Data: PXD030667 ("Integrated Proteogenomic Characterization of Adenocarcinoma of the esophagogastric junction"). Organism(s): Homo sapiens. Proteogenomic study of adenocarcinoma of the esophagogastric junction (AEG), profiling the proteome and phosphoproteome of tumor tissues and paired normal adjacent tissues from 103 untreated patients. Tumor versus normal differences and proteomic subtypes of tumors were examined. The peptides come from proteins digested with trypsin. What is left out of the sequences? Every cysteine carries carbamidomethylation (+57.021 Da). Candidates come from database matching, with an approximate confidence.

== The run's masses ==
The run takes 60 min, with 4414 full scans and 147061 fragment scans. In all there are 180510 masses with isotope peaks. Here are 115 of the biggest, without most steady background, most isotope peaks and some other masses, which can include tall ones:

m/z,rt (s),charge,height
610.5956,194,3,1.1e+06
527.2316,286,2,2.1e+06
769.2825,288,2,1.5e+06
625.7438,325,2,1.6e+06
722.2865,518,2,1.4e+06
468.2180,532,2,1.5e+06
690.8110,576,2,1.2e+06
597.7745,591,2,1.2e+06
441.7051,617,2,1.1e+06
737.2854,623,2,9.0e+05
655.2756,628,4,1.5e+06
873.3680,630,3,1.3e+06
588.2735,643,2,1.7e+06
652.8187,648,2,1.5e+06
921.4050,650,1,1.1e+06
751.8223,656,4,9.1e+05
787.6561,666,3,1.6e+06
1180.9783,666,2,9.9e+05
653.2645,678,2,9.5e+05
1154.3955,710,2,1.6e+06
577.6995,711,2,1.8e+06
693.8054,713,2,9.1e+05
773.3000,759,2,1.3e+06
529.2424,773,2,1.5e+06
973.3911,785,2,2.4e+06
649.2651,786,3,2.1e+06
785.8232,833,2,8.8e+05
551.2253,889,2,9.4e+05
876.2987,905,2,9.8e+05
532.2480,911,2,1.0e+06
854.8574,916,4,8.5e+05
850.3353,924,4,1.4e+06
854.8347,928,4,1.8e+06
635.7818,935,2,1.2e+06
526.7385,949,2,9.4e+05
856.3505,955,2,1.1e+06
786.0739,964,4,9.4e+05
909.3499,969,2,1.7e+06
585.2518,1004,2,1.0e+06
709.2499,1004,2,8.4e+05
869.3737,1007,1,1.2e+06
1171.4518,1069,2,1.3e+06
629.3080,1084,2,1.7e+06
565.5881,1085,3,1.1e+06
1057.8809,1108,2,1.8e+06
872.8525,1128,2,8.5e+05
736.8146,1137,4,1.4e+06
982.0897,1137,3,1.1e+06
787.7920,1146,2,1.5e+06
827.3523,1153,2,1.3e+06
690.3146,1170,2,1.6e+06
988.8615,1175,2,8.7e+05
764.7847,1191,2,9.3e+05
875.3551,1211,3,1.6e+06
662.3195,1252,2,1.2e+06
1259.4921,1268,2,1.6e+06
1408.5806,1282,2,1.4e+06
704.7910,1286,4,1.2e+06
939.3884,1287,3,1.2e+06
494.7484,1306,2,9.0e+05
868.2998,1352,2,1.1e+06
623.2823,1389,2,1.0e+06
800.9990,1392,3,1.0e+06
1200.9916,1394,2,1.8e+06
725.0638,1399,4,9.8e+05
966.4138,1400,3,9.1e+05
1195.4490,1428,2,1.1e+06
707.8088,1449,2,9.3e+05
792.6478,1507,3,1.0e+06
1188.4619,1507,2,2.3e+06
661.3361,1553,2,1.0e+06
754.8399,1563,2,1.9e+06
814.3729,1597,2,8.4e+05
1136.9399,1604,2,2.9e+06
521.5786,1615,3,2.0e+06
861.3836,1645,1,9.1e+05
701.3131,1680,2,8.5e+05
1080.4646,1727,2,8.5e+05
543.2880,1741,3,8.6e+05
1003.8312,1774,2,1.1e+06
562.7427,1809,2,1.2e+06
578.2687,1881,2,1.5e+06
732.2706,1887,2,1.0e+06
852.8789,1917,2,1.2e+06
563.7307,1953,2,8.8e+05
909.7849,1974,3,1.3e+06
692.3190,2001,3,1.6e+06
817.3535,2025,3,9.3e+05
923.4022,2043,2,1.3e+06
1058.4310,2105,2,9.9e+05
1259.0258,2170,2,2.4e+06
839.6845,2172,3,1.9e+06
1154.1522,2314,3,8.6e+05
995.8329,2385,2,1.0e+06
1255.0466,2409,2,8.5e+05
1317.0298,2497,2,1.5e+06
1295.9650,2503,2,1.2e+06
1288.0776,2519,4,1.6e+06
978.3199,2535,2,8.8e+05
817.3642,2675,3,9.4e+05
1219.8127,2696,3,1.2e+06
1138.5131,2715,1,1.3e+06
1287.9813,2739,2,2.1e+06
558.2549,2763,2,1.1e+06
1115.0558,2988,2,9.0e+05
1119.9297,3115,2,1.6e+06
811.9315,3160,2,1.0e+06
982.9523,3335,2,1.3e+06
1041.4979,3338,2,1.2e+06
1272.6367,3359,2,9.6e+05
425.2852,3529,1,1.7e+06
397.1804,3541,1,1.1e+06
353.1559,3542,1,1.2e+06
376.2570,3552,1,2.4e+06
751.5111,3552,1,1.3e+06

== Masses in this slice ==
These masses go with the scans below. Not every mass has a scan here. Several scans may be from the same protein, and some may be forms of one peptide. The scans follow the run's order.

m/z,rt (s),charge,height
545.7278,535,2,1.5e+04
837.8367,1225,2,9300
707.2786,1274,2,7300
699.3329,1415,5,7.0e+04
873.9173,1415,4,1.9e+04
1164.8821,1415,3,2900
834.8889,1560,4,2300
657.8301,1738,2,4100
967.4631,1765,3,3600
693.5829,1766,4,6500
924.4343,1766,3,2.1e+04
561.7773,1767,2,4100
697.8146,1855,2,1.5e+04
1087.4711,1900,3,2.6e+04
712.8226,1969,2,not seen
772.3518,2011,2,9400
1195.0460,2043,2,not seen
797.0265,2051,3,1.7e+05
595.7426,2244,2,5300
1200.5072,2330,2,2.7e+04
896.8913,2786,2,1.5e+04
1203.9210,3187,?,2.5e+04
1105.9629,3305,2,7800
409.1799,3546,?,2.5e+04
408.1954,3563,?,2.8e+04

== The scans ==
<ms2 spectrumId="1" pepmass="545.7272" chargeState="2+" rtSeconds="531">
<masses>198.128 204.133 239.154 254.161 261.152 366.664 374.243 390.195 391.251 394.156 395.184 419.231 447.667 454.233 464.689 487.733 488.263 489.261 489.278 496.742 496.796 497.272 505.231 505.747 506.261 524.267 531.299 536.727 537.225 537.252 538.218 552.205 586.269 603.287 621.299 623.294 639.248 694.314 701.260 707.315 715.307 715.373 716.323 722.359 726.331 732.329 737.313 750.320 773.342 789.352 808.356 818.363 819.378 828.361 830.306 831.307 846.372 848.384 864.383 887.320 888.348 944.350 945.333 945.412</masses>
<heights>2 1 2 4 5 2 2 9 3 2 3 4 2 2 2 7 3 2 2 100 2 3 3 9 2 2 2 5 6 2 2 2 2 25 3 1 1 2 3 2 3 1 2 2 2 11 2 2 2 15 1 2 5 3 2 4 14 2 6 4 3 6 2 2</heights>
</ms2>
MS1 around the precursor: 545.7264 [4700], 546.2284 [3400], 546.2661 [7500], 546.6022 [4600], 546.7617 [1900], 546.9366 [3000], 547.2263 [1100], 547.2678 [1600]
Best hit: RVYS(ph)DEGGK
Confidence: 0.95
Fragment matches: y_2 (204.133), b_2-17 (239.154), y_3 (261.152), b_6-98(2+) (366.664), y_4 (390.195), a_3 (391.251), b_7-98(2+) (395.184), b_3 (419.231), b_4-98 (488.263), prec-98(2+) (496.742), y_5 (505.231), prec-18(2+) (536.727), prec-17(2+) (537.225), b_5-98 (603.287), b_5 (701.260), b_6-98 (732.329), y_7-98 (737.313), b_7-98 (789.352), b_6 (830.306), b_8-98 (846.372), b_7 (887.320), b_8 (944.350)

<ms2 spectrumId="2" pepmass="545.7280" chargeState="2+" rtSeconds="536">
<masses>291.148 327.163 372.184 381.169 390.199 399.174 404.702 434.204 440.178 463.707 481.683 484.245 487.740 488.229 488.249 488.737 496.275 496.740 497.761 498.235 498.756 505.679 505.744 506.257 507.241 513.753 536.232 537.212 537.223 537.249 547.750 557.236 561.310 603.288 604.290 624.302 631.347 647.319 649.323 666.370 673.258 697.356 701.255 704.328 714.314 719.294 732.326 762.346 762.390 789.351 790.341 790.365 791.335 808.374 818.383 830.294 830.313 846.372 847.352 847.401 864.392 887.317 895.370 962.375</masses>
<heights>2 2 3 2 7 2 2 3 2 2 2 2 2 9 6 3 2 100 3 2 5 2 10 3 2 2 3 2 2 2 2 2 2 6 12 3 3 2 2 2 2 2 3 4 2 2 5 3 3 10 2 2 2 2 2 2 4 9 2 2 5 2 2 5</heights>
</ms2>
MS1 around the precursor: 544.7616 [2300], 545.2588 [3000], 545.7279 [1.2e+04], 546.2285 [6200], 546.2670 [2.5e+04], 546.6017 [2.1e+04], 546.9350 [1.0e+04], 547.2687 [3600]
Same precursor as scan 1 and at about the same time. Shared peaks include that scan's b_5, b_6, b_7 and y_4.
Best hit: RVYS(ph)DEGGK
Confidence: 0.85
Fragment matches: y_4-18 (372.184), y_4 (390.199), prec-98(2+) (496.740), prec-17(2+) (537.223), b_5-98 (603.288), b_5 (701.255), b_6-98 (732.326), b_7-98 (789.351), b_6 (830.313), b_8-98 (846.372), b_7 (887.317)

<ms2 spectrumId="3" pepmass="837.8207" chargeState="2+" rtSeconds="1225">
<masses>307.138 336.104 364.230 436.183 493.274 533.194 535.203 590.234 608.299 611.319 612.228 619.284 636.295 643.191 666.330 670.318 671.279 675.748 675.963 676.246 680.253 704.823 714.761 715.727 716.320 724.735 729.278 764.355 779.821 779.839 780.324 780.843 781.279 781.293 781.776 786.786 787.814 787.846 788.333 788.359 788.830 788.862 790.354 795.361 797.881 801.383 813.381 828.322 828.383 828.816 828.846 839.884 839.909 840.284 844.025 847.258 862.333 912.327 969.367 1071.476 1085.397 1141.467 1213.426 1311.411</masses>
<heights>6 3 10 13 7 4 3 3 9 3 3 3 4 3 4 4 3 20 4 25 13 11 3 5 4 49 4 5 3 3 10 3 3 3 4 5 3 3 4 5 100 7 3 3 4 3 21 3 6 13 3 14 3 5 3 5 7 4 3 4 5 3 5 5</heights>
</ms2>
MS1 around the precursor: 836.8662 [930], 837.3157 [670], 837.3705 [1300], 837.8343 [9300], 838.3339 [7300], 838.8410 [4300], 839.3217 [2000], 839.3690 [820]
Best hit: IIHEDGYS(ph)EDECK
Confidence: 0.99
Fragment matches: y_2 (307.138), b_3 (364.230), y_3 (436.183), b_4 (493.274), y_4-18 (533.194), b_5 (608.299), b_11-18(2+) (675.748), b_11-18(2+) M+1 (676.246), y_5 (680.253), y_11-18(2+) (715.727), y_11(2+) (724.735), y_12(2+) (781.279), y_12(2+) M+1 (781.776), prec-98(2+) (788.830), b_7 (828.383), prec-18(2+) (828.816), y_6 (847.258), y_7-98 (912.327), y_8-98 (969.367), b_10-98 (1141.467), y_10-98 (1213.426), y_10 (1311.411)

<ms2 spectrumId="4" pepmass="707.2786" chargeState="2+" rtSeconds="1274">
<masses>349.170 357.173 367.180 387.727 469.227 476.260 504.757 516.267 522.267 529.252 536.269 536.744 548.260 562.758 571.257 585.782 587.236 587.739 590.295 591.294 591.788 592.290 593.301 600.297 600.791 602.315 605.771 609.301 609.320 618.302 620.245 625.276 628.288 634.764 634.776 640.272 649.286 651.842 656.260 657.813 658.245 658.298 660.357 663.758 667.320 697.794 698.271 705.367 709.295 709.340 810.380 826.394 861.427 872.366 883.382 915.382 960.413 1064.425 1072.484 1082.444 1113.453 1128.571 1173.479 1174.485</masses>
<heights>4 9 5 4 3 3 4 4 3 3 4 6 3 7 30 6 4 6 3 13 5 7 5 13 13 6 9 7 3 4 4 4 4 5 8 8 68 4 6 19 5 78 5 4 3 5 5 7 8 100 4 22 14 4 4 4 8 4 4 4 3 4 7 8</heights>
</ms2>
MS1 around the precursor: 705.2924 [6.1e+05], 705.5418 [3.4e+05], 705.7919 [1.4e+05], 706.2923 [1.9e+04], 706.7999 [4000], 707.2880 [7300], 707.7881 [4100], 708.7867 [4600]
Best hit: SSS(ph)ISS(ph)IDKDSK
Confidence: 0.95
Fragment matches: y_3 (349.170), b_4-98 (357.173), y_9(2+) (536.744), y_10-98(2+) (571.257), y_5 (592.290), y_10(2+) (620.245), y_11(2+) (663.758), prec-18(2+) (698.271), y_6 (705.367), y_8-98 (861.427), y_7 (872.366), y_9 (1072.484), b_10-98 (1082.444)

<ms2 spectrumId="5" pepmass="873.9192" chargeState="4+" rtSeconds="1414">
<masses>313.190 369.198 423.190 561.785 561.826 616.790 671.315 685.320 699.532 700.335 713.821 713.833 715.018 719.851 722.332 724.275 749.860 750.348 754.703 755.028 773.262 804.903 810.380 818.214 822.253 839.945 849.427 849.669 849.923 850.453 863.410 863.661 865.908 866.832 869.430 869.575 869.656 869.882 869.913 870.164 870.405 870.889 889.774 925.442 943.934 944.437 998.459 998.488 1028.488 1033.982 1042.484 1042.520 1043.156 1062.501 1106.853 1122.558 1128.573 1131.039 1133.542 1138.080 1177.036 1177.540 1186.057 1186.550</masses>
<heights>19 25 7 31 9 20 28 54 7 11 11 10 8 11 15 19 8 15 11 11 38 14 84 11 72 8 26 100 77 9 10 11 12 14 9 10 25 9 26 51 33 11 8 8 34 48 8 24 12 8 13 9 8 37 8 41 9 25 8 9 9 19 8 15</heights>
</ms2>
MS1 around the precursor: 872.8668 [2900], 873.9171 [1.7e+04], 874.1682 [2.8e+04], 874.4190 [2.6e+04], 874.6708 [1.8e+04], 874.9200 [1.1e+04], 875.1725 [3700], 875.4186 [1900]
Best hit: RRS(ph)LEPAENVHGAGGGAFPASQTPSKPASADGHR
Confidence: 0.90
Fragment matches: y_3 (369.198), y_11(2+) (561.785), b_10(2+) (616.790), b_11(2+) (685.320), b_12(2+) (713.833), y_14(2+) (719.851), b_5 (722.332), y_8 (810.380), prec-98(4+) (849.427), prec-17(4+) (869.656), prec-17(4+) M+1 (869.913), prec-17(4+) M+2 (870.164), b_17(2+) (870.405), b_18(2+) (943.934), b_18(2+) M+1 (944.437), y_21(2+) (998.488), y_23(2+) (1062.501), b_33(3+) (1106.853), y_11 (1122.558), y_24(2+) (1131.039), b_23-18(2+) (1177.036), b_23-17(2+) (1177.540), b_23(2+) (1186.057), b_23(2+) M+1 (1186.550)

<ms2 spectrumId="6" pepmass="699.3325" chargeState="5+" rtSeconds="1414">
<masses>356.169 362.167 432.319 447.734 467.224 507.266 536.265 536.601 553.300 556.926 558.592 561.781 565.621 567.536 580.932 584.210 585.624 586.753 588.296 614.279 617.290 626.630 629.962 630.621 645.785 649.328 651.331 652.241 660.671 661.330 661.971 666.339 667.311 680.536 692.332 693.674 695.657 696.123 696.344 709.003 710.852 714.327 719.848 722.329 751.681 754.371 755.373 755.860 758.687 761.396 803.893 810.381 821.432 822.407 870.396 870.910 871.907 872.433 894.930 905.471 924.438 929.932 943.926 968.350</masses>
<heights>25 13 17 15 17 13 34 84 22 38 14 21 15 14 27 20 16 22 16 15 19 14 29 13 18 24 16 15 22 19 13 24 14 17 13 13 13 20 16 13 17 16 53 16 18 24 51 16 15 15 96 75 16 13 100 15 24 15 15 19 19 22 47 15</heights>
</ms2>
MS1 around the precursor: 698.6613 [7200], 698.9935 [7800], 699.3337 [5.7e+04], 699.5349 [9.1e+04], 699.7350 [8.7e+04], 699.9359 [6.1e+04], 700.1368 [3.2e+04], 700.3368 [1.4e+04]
Same neutral mass as scan 5, in a different charge state and at about the same time. Recurring here: scan 5's b_5, b_17(2+), b_18(2+), y_8, y_11(2+) and y_14(2+).
Best hit: RRS(ph)LEPAENVHGAGGGAFPASQTPSKPASADGHR
Confidence: 0.90
Fragment matches: y_16(3+) (536.265), b_16(3+) (556.926), y_11(2+) (561.781), b_19(3+) (661.971), y_14-18(2+) (710.852), y_14(2+) (719.848), b_5 (722.329), y_15(2+) (755.373), y_16(2+) (803.893), y_8 (810.381), b_17(2+) (870.396), y_29(3+) (924.438), b_18(2+) (943.926)

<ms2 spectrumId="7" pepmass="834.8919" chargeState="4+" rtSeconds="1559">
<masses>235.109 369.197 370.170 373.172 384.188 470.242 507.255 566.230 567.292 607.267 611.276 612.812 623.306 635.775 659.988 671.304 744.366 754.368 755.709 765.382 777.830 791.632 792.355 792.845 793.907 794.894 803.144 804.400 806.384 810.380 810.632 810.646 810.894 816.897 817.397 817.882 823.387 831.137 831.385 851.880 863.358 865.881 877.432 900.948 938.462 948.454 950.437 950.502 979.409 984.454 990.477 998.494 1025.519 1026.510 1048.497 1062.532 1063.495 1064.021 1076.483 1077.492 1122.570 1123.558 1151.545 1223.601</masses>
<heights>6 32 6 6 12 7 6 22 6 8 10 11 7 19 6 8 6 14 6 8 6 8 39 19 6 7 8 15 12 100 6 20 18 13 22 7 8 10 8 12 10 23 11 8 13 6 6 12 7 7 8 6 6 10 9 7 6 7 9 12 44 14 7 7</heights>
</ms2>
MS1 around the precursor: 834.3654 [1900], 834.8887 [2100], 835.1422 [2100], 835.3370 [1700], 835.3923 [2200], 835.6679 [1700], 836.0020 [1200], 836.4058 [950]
Against scan 6, the neutral mass is about 156.09 Da lighter. Shared peaks include scan 6's y_8. Shifted by that mass, divided by the ion's charge: that scan's b_5 to 566.230 (b_4 here), b_17(2+) to 792.355 (b_16(2+) here), b_18(2+) to 865.881 (b_17(2+) here).
Best hit: RS(ph)LEPAENVHGAGGGAFPASQTPSKPASADGHR
Confidence: 0.90
Fragment matches: y_3 (369.197), internal PASQ (384.188), b_4 (566.230), b_10(2+) (607.267), b_11(2+) (635.775), b_12(2+) (671.304), y_24(3+) (754.368), b_7-98 (765.382), b_16(2+) (792.355), y_16-18(2+) (794.894), y_8 (810.380), b_17-98(2+) (816.897), b_17-98(2+) M+1 (817.397), b_7 (863.358), b_17(2+) (865.881), y_17(2+) (877.432), b_19-98(2+) (900.948), y_9 (938.462), b_20-18(2+) (984.454), y_21(2+) (998.494), y_10 (1025.519), y_23(2+) (1062.532), b_9 (1076.483), b_9 M+1 (1077.492), y_11 (1122.570), y_12 (1223.601)

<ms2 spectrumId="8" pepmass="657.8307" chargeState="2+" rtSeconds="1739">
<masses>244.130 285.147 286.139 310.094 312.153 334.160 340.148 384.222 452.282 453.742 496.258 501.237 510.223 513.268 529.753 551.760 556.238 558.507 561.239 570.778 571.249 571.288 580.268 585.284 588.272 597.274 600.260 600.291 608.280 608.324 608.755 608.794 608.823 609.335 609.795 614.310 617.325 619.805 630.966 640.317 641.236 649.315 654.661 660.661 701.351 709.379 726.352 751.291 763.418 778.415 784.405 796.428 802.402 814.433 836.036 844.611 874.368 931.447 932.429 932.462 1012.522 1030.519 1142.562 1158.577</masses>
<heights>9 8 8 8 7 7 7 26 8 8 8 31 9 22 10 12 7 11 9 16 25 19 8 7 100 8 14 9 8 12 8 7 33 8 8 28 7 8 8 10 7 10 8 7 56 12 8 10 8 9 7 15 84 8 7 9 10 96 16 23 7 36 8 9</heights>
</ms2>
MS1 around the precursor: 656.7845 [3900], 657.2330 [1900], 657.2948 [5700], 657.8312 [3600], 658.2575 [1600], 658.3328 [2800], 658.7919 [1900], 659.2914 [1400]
Best hit: GVQVETISPGDGR
Confidence: 0.99
Fragment matches: b_4 (384.222), y_5 (501.237), b_5 (513.268), y_11-18(2+) (570.778), y_6-17 (571.249), y_11-17(2+) (571.288), y_6 (588.272), b_6 (614.310), prec-17(2+) (649.315), y_7 (701.351), b_7-18 (709.379), y_8-18 (784.405), b_8-18 (796.428), y_8 (802.402), b_8 (814.433), y_9 (931.447), y_10-18 (1012.522), y_10 (1030.519), y_11 (1158.577)

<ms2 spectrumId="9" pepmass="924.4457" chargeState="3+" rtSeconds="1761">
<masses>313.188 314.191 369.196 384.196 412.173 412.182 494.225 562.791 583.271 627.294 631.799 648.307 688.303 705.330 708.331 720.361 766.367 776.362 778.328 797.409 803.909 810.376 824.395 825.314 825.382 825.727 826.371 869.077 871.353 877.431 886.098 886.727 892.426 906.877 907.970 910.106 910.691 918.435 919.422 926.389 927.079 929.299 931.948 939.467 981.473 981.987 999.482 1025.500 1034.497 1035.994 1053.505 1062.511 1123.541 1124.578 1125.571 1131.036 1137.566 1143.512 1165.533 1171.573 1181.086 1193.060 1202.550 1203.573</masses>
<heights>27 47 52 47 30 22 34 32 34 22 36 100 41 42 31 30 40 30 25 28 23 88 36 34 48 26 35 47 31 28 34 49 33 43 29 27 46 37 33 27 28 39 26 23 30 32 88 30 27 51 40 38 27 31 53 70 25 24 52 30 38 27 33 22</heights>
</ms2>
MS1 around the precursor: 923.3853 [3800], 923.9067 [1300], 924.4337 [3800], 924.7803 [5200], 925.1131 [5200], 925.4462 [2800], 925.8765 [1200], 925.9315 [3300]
Relative to scan 7, this peptide measures about 565.22 Da lighter. Shared peaks include that scan's y_3, y_8, y_10, y_17(2+) and y_23(2+). Moved by the same mass, divided by the ion's charge: that scan's b_17(2+) to 583.271 (b_13(2+) here).
Best hit: PAENVHGAGGGAFPASQTPSKPASADGHR
Confidence: 0.90
Fragment matches: internal PSK (313.188), y_3 (369.196), b_4 (412.182), b_5-17 (494.225), b_13(2+) (583.271), b_14(2+) (631.799), b_6 (648.307), b_7-17 (688.303), b_7 (705.330), b_8 (776.362), y_16(2+) (803.909), y_8 (810.376), b_18(2+) (825.382), y_17(2+) (877.431), prec-18(3+) (918.435), b_21(2+) (981.473), y_10 (1025.500), y_23-18(2+) (1053.505), y_23(2+) (1062.511), y_24(2+) (1131.036), b_13 (1165.533), y_25-18(2+) (1171.573), b_26-18(2+) (1193.060)

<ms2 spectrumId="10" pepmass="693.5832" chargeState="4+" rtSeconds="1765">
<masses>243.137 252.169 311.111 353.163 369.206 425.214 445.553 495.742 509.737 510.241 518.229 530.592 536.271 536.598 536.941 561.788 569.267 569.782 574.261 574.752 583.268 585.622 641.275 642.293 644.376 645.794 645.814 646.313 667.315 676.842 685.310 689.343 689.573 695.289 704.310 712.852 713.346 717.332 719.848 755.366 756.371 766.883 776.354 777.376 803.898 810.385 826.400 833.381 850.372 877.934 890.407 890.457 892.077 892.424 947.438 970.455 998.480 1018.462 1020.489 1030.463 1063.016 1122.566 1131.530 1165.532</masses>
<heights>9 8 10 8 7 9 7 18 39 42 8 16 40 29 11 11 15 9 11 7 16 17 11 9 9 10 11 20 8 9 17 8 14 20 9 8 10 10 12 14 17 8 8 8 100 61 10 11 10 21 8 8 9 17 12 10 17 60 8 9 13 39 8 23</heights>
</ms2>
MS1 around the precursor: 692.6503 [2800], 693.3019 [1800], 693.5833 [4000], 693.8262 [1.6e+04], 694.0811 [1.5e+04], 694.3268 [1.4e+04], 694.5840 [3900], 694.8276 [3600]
Same neutral mass as scan 9, at another charge and at about the same time. Shared peaks include scan 9's b_8, b_13, b_13(2+), y_3, y_8 and y_16(2+).
Best hit: PAENVHGAGGGAFPASQTPSKPASADGHR
Confidence: 0.99
Fragment matches: b_7(2+) (353.163), y_3 (369.206), b_12(2+) (509.737), b_12(2+) M+1 (510.241), y_16(3+) (536.271), y_11(2+) (561.788), b_13-18(2+) (574.261), b_13-17(2+) (574.752), b_13(2+) (583.268), y_6 (642.293), b_15(2+) (667.315), prec-17(4+) (689.343), y_7 (713.346), y_14(2+) (719.848), y_15(2+) (755.366), b_8 (776.354), y_16(2+) (803.898), y_8 (810.385), b_9 (833.381), b_10 (890.407), b_11 (947.438), y_21(2+) (998.480), b_12 (1018.462), y_11 (1122.566), b_13 (1165.532)

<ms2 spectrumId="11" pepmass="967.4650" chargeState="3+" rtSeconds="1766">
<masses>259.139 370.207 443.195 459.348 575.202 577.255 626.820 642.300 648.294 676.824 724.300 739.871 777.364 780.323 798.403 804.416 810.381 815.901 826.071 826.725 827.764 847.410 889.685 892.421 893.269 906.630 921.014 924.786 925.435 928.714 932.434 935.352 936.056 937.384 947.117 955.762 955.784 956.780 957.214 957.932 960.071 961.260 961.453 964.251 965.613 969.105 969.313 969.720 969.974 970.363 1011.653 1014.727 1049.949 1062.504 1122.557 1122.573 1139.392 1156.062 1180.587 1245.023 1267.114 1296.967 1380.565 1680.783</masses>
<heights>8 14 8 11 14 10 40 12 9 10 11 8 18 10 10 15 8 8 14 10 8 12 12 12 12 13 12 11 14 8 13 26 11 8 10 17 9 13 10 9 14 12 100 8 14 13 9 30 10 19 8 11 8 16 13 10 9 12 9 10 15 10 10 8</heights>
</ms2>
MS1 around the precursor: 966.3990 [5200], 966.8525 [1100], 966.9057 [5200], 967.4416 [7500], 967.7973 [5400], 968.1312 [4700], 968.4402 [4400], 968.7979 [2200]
Compared with scan 9, this peptide measures about 129.06 Da heavier. Shared peaks include scan 9's y_8 and y_23(2+). Moved by the same mass: that scan's b_6 to 777.364 (b_7 here).
Best hit: EPAENVHGAGGGAFPASQTPSKPASADGHR
Confidence: 0.60
Fragment matches: y_6 (642.300), b_7 (777.364), y_8 (810.381), prec-18(3+) (961.453), y_20(2+) (969.974), y_23(2+) (1062.504), y_11 (1122.557), y_25(2+) (1180.587)

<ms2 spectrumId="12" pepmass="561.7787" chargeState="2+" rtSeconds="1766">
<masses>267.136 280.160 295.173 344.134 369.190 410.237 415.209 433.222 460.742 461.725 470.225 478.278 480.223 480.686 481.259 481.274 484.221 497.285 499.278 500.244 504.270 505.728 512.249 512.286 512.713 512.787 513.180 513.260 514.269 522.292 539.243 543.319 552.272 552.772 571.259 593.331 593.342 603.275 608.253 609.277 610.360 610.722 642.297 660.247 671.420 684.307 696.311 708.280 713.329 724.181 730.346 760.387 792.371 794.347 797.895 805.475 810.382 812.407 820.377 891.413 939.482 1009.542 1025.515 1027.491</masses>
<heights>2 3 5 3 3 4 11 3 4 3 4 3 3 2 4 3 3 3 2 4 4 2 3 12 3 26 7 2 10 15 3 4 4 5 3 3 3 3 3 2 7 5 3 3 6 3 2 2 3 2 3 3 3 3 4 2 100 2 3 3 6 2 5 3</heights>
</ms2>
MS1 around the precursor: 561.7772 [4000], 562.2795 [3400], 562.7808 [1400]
Relative to scan 10, the neutral mass is about 1648.76 Da lighter. The two peak together, so the shorter may have broken off the longer in the ion source. Recurring here: that scan's y_6, y_7 and y_8.
Best hit: PSKPASADGHR
Confidence: 0.98
Fragment matches: b_3-18 (295.173), b_4 (410.237), y_9-18(2+) (460.742), b_5 (481.274), y_4 (484.221), y_10(2+) (513.260), prec-18(2+) (552.772), y_6 (642.297), y_7-17 (696.311), y_7 (713.329), y_8-18 (792.371), y_8 (810.382), y_10 (1025.515)

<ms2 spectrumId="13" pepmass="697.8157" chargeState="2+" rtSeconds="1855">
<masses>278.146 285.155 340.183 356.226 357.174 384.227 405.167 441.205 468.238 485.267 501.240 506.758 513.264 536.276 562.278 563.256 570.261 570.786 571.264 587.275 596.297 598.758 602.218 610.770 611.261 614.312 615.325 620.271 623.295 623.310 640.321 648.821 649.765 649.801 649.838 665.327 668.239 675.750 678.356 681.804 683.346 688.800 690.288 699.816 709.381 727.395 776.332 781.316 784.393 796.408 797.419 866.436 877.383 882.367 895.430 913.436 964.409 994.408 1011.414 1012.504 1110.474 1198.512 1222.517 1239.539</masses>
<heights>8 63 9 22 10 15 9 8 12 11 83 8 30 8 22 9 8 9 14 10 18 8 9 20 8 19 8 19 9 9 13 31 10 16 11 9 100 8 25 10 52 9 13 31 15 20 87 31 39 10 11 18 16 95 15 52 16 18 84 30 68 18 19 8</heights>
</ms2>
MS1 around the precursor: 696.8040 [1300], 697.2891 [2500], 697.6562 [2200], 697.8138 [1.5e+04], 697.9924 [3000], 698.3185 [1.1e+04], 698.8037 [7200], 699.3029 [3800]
Relative to scan 8, this peptide measures about 79.97 Da heavier. Shared peaks include that scan's b_4, b_5, b_6 and y_5. Shifted by that mass: that scan's y_6 to 668.239, y_7 to 781.316, y_8 to 882.367, y_9 to 1011.414, y_10 to 1110.474.
Best hit: GVQVETIS(ph)PGDGR
Confidence: 0.99
Fragment matches: b_3 (285.155), a_4 (356.226), internal QVE (357.174), b_4 (384.227), a_5 (485.267), y_5 (501.240), y_10-98(2+) (506.758), b_5 (513.264), y_6-98 (570.261), y_11-98(2+) (570.786), b_6-18 (596.297), y_11-18(2+) (610.770), y_11-17(2+) (611.261), b_6 (614.312), prec-98(2+) (648.821), y_6 (668.239), y_7-98 (683.346), b_7-18 (709.381), b_7 (727.395), y_7 (781.316), y_8-98 (784.393), b_8-98 (796.408), y_8 (882.367), y_9-98 (913.436), y_9 (1011.414), y_10-98 (1012.504), y_10 (1110.474)

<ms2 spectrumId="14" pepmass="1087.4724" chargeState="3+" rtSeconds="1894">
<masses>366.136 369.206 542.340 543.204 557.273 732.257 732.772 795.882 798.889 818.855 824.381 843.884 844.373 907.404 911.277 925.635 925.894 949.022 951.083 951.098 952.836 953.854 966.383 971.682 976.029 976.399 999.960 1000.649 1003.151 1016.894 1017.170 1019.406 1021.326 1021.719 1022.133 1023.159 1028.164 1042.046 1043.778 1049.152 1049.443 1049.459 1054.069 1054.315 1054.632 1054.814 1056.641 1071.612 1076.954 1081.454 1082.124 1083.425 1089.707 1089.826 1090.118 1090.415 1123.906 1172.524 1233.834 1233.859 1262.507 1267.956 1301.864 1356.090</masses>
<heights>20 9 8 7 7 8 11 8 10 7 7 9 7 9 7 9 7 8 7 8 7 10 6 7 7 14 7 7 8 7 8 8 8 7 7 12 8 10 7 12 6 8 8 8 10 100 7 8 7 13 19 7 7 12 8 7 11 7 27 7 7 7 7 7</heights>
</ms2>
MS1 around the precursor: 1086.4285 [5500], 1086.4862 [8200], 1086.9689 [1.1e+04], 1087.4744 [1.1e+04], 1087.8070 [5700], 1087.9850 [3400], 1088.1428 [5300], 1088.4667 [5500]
Best hit: S(ph)LEPAENVHGAGGGAFPAS(ph)QTPSKPASADGHR
Confidence: 0.15
Lower-ranked matches: S(ph)LEPAENVHGAGGGAFPASQT(ph)PSKPASADGHR (confidence 0.15); S(ph)LEPAENVHGAGGGAFPASQTPSKPAS(ph)ADGHR (confidence 0.15); S(ph)LEPAENVHGAGGGAFPASQTPS(ph)KPASADGHR (confidence 0.10)
These differ only in where the modification sits.
Fragment matches (best match): y_3 (369.206), y_16(2+) (843.884), y_29(3+) (951.098), b_20(2+) (1019.406), prec-98(3+) (1054.814), prec-18(3+) (1081.454)

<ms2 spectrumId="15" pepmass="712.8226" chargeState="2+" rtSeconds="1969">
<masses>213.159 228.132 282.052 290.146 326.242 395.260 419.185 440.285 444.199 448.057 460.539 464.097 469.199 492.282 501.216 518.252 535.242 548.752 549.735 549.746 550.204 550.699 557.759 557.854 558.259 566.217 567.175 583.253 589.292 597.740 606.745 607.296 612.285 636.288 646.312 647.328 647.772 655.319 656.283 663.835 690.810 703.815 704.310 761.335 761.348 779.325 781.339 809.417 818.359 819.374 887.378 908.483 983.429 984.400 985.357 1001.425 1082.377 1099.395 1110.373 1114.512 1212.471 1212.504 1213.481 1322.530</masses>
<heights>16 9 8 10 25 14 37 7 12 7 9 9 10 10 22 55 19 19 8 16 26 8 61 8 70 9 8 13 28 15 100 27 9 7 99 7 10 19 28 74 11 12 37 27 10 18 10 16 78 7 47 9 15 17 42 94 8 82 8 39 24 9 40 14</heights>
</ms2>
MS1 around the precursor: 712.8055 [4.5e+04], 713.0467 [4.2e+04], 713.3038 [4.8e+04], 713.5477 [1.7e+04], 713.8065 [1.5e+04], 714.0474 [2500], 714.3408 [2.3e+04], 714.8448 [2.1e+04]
Best hit: VLLT(ph)HEVMCSR
Confidence: 0.35
Fragment matches: b_2 (213.159), b_3 (326.242), y_8-98(2+) (501.216), y_8(2+) (550.204), y_9-98(2+) (557.759), y_9-98(2+) M+1 (558.259), y_9-18(2+) (597.740), y_9(2+) (606.745), prec-98(2+) (663.835), prec-18(2+) (703.815), prec-17(2+) (704.310), y_6 (781.339), y_8-98 (1001.425), y_8-17 (1082.377), y_8 (1099.395), y_9-98 (1114.512), y_9 (1212.471)

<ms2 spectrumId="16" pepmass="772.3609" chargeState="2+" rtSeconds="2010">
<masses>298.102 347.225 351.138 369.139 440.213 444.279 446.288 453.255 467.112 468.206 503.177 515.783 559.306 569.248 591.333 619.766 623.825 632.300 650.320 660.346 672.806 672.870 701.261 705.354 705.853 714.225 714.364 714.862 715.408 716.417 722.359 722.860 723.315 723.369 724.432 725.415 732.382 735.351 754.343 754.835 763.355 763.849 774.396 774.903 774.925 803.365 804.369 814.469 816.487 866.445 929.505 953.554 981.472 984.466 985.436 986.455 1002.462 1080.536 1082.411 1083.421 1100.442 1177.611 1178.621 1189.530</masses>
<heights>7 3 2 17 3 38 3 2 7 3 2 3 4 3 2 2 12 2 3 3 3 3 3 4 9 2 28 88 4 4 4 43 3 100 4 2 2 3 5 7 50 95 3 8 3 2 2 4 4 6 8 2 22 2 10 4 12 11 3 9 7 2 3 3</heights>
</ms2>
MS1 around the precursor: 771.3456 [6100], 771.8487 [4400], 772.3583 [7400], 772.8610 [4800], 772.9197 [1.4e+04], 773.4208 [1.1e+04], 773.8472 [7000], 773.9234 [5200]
Best hit: QAS(ph)FTDVRDPSLK
Confidence: 0.98
Fragment matches: y_3 (347.225), y_4 (444.279), y_9(2+) (515.783), y_5 (559.306), y_11-98(2+) (623.825), b_12-98(2+) (650.320), y_11(2+) (672.806), y_6 (715.408), prec-98(2+) (723.369), prec-18(2+) (763.355), prec-17(2+) (763.849), y_7 (814.469), y_8 (929.505), b_9-98 (1002.462), b_9-18 (1082.411), b_9-17 (1083.421), b_9 (1100.442), y_10 (1177.611), y_10 M+1 (1178.621)

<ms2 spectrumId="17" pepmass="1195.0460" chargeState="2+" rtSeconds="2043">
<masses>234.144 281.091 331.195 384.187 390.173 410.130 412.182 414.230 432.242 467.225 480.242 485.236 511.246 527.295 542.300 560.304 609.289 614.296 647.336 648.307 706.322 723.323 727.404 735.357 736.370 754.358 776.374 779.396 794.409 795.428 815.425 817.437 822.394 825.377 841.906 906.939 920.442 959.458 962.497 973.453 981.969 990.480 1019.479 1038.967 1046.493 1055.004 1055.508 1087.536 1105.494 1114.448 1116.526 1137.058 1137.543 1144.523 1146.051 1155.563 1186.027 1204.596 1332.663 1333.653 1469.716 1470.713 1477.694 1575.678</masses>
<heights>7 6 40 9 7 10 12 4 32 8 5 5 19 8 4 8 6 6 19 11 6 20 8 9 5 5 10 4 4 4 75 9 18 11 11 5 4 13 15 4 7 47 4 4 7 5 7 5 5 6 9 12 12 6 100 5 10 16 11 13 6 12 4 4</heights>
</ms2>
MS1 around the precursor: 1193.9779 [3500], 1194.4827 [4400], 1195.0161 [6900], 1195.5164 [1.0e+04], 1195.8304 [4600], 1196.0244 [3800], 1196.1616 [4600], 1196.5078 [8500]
Best hit: S(ph)LEPAENVHGAGGGAFPASQTPSK
Confidence: 0.99
Fragment matches: y_2 (234.144), b_2 (281.091), y_3 (331.195), internal PASQ (384.187), b_3 (410.130), internal PAEN (412.182), y_4-18 (414.230), y_4 (432.242), b_5-98 (480.242), internal PASQT (485.236), y_5-18 (542.300), y_5 (560.304), b_6-98 (609.289), y_6 (647.336), internal PAENVH (648.307), b_7-98 (723.323), y_16(2+) (735.357), y_17-17(2+) (776.374), y_8 (815.425), b_8-98 (822.394), y_18(2+) (841.906), b_9-98 (959.458), y_9 (962.497), y_21-17(2+) (981.969), y_21(2+) (990.480), y_22-17(2+) (1046.493), y_22(2+) (1055.004), y_22(2+) M+1 (1055.508), b_11-98 (1087.536), b_10 (1114.448), b_12-98 (1144.523), prec-98(2+) (1146.051), prec-18(2+) (1186.027), y_13 (1204.596), y_15 (1332.663), y_16 (1469.716)

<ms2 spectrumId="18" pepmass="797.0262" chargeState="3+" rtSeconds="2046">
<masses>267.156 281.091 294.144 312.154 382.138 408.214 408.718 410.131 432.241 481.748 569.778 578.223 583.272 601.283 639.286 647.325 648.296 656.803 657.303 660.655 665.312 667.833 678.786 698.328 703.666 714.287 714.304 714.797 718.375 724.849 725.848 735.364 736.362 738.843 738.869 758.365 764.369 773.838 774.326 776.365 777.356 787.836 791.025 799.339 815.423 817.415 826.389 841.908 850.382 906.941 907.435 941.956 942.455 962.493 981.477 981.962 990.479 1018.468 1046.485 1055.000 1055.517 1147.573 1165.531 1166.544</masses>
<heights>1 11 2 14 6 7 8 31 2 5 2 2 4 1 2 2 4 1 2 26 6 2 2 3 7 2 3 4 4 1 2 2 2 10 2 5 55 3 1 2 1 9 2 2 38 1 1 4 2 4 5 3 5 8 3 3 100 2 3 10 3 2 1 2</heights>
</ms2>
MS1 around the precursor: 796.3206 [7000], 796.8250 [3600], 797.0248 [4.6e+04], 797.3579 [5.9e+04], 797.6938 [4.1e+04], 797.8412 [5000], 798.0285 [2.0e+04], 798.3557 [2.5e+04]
The same neutral mass as scan 17, at another charge and at about the same time. Recurring here: that scan's y_4, y_6, y_8, y_9, y_16(2+), y_18(2+), y_21(2+) and y_22(2+).
Best hit: S(ph)LEPAENVHGAGGGAFPASQTPSK
Confidence: 0.99
Fragment matches: b_2 (281.091), b_3-98 (312.154), a_3 (382.138), y_8(2+) (408.214), b_3 (410.131), y_4 (432.241), y_9(2+) (481.748), b_5 (578.223), b_13-98(2+) (601.283), y_6 (647.325), y_21(3+) (660.655), b_15-98(2+) (665.312), b_14(2+) (678.786), y_22(3+) (703.666), b_15(2+) (714.304), y_7 (718.375), y_16(2+) (735.364), b_16-98(2+) (738.843), prec-98(3+) (764.369), b_16(2+) (787.836), prec-18(3+) (791.025), y_8 (815.423), y_18(2+) (841.908), y_20(2+) (941.956), y_20(2+) M+1 (942.455), y_9 (962.493), y_21-18(2+) (981.477), y_21-17(2+) (981.962), y_21(2+) (990.479), y_22-17(2+) (1046.485), y_22(2+) (1055.000), y_12 (1147.573)

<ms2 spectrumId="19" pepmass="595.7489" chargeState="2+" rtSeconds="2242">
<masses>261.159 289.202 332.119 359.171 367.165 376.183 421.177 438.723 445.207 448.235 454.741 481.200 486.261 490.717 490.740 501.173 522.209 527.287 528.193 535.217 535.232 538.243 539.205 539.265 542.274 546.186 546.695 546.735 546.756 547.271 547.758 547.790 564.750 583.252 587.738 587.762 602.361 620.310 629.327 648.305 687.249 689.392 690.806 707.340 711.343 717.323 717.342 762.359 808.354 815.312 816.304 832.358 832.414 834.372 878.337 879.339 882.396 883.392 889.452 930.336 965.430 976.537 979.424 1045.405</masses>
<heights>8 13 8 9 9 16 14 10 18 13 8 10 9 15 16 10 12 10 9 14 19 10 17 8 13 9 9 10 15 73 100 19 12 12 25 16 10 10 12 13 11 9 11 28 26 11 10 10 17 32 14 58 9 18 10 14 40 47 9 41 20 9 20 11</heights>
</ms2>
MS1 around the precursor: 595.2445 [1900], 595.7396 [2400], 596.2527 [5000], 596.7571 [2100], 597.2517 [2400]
Best hit: LFDS(ph)ICNNK
Confidence: 0.99
Fragment matches: b_2 (261.159), y_6-98(2+) (359.171), b_3 (376.183), b_4-98 (445.207), y_4 (535.232), y_8(2+) (539.205), prec-98(2+) (546.756), y_5 (648.305), y_6-98 (717.342), y_6 (815.312), b_6 (816.304), b_7-98 (832.358), b_7 (930.336), y_8-98 (979.424)

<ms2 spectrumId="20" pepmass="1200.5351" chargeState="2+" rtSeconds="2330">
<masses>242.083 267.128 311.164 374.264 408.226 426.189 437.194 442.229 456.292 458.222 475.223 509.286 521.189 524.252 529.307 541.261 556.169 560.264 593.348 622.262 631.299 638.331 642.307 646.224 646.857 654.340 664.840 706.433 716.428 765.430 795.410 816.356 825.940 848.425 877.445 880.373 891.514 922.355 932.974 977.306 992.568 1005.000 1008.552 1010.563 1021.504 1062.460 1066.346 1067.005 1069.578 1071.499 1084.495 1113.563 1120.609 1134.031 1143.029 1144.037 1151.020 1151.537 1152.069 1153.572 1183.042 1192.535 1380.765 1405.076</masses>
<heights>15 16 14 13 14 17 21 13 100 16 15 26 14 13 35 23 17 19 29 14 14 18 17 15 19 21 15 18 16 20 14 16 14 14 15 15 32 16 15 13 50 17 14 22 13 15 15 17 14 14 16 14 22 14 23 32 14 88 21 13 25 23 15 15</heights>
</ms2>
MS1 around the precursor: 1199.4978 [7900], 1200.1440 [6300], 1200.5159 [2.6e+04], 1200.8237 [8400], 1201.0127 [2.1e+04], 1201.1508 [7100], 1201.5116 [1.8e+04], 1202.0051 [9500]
Best hit: YLCEGTES(ph)PYQTGQLHPAIR
Confidence: 0.80
Lower-ranked matches: YLCEGT(ph)ESPYQTGQLHPAIR (confidence 0.05)
These differ only in where the modification sits.
Fragment matches (best match): b_3 (437.194), y_4 (456.292), y_5 (593.348), y_6 (706.433), y_8 (891.514), b_8-98 (922.355), y_9 (992.568), y_18(2+) (1062.460), y_10 (1120.609), prec-98(2+) (1151.537), y_12 (1380.765)

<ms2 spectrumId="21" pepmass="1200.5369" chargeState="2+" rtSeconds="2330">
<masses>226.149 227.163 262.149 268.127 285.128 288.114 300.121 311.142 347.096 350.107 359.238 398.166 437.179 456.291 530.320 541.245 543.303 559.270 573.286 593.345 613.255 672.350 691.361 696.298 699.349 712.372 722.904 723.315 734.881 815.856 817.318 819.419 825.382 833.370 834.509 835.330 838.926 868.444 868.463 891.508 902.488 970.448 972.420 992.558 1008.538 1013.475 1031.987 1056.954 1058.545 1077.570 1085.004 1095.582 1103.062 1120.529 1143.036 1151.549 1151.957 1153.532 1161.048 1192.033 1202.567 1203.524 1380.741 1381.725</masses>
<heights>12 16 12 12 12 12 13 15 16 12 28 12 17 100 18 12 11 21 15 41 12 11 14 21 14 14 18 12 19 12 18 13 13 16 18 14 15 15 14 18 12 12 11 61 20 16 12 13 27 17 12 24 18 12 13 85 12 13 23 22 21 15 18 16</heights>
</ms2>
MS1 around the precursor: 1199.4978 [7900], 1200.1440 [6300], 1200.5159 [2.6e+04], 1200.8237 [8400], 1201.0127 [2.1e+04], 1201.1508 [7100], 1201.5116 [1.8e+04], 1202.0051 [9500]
Best hit: YLCEGTES(ph)PYQTGQLHPAIR
Confidence: 0.85
Lower-ranked matches: YLCEGT(ph)ESPYQTGQLHPAIR (confidence 0.15)
These differ only in where the modification sits.
Fragment matches (best match): y_3 (359.238), b_3 (437.179), y_4 (456.291), y_5 (593.345), y_7 (834.509), b_7-18 (835.330), y_8 (891.508), b_17-98(2+) (972.420), y_9 (992.558), y_18-98(2+) (1013.475), b_18(2+) (1056.954), prec-98(2+) (1151.549), prec-17(2+) (1192.033), y_12 (1380.741)

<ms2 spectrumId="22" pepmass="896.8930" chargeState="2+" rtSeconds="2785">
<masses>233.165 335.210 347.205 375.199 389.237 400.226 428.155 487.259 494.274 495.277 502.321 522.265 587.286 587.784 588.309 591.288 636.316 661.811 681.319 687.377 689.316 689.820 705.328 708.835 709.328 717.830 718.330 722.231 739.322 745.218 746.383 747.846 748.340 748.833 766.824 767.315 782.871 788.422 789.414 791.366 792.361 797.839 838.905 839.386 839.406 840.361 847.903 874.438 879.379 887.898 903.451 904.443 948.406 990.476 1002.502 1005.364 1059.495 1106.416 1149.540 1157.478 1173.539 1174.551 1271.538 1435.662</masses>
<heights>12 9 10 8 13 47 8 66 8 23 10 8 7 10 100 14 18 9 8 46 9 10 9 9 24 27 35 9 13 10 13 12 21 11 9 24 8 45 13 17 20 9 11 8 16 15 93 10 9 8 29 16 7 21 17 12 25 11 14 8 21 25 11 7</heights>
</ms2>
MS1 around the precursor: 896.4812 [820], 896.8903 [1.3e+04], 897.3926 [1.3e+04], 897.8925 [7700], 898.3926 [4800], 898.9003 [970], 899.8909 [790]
Best hit: LFGGFNS(ph)SDTVTSPQR
Confidence: 0.98
Fragment matches: a_2 (233.165), a_4 (347.205), b_4 (375.199), y_3 (400.226), y_4 (487.259), a_5 (494.274), b_5 (522.265), y_11-98(2+) (587.286), y_11-98(2+) M+1 (587.784), y_5 (588.309), b_6 (636.316), y_6 (687.377), y_13-98(2+) (689.316), y_13-98(2+) M+1 (689.820), b_7-98 (705.328), y_14-98(2+) (717.830), y_14-98(2+) M+1 (718.330), y_14(2+) (766.824), y_7 (788.422), y_15-98(2+) (791.366), b_8-98 (792.361), y_15(2+) (840.361), prec-98(2+) (847.903), prec-18(2+) (887.898), y_8 (903.451), y_9 (990.476), b_9 (1005.364), y_10-98 (1059.495), b_10 (1106.416), y_10 (1157.478), y_11-98 (1173.539), y_11-98 M+1 (1174.551), y_11 (1271.538)

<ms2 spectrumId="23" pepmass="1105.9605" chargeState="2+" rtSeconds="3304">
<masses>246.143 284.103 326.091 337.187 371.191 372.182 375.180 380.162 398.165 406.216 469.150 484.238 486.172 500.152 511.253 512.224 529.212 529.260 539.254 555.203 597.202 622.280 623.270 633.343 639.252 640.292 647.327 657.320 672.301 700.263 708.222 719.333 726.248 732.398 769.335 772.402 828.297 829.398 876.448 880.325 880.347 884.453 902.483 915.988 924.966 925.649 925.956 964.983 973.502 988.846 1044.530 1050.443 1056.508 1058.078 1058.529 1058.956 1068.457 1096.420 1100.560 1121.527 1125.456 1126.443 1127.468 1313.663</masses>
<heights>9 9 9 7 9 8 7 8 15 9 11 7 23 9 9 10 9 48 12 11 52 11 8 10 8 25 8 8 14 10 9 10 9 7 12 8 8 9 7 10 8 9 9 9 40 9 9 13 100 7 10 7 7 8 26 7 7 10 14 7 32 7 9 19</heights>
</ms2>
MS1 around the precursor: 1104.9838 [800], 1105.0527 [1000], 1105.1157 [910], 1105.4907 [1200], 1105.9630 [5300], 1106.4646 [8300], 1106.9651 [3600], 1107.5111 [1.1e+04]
Best hit: LEDYFTSTEPQY(ph)QPGENL
Confidence: 0.65
Lower-ranked matches: LEDYFTST(ph)EPQYQPGENL (confidence 0.15); LEDYFTS(ph)TEPQYQPGENL (confidence 0.05)
These differ only in where the modification sits.
Fragment matches (best match): y_2 (246.143), y_3 (375.180), y_5-18 (511.253), y_5-17 (512.224), y_5 (529.260), y_6-17 (640.292), y_6 (657.320), b_6 (769.335), b_9-18 (1068.457), y_9 (1125.456)

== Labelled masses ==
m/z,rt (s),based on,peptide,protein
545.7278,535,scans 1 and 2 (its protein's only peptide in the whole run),RVYS(ph)DEGGK,VPS9D1 (rests on one peptide)
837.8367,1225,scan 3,IIHEDGYS(ph)EDECK,GNAI3
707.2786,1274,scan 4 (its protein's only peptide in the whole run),SSS(ph)ISS(ph)IDKDSK,STXBP5L (rests on one peptide)
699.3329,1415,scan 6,RRS(ph)LEPAENVHGAGGGAFPASQTPSKPASADGHR,SRC
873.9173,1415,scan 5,RRS(ph)LEPAENVHGAGGGAFPASQTPSKPASADGHR,SRC
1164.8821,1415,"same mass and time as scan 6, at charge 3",RRS(ph)LEPAENVHGAGGGAFPASQTPSKPASADGHR,SRC
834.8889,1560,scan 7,RS(ph)LEPAENVHGAGGGAFPASQTPSKPASADGHR,SRC
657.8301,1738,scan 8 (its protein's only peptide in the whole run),GVQVETISPGDGR,FKBP1A (rests on one peptide)
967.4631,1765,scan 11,EPAENVHGAGGGAFPASQTPSKPASADGHR (uncertain),"SRC, if the peptide is right"
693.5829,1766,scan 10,PAENVHGAGGGAFPASQTPSKPASADGHR,SRC
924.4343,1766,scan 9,PAENVHGAGGGAFPASQTPSKPASADGHR,SRC
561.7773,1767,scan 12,PSKPASADGHR,SRC
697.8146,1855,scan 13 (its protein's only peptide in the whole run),GVQVETIS(ph)PGDGR,FKBP1A (rests on one peptide)
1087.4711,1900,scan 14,S(ph)LEPAENVHGAGGGAFPAS(ph)QTPSKPASADGHR (only a guess),"SRC, if the peptide is right"
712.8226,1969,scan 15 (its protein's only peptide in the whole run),VLLT(ph)HEVMCSR (only a guess),"EBF2, if the peptide is right (rests on one peptide)"
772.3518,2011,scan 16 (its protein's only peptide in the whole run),QAS(ph)FTDVRDPSLK,VPS13A (rests on one peptide)
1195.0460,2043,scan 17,S(ph)LEPAENVHGAGGGAFPASQTPSK,SRC
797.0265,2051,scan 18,S(ph)LEPAENVHGAGGGAFPASQTPSK,SRC
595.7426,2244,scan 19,LFDS(ph)ICNNK,GNAI3 (or a close relative)
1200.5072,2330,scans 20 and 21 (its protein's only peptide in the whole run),YLCEGTES(ph)PYQTGQLHPAIR (site uncertain),PTPRK (rests on one peptide)
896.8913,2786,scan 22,LFGGFNS(ph)SDTVTSPQR,SRC
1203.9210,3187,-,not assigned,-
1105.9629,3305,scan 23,LEDYFTSTEPQY(ph)QPGENL (site uncertain),SRC
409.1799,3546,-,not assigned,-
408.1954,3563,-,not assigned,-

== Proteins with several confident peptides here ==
- Scans 3 and 19: 2 peptides of Guanine nucleotide-binding protein G(i) subunit alpha-3 (GNAI3, P08754). These scans cover residues 55-67 and 249-257 of its 354 residues. 1 of the peptides could also come from a close relative.
- Scans 5, 6, 7, 9, 10, 12, 17, 18, 22 and 23: 7 peptides of Proto-oncogene tyrosine-protein kinase Src (SRC, P12931). These scans cover residues 15-48, 63-78 and 519-536 of its 536 residues. Scans 11 and 14 may belong here too.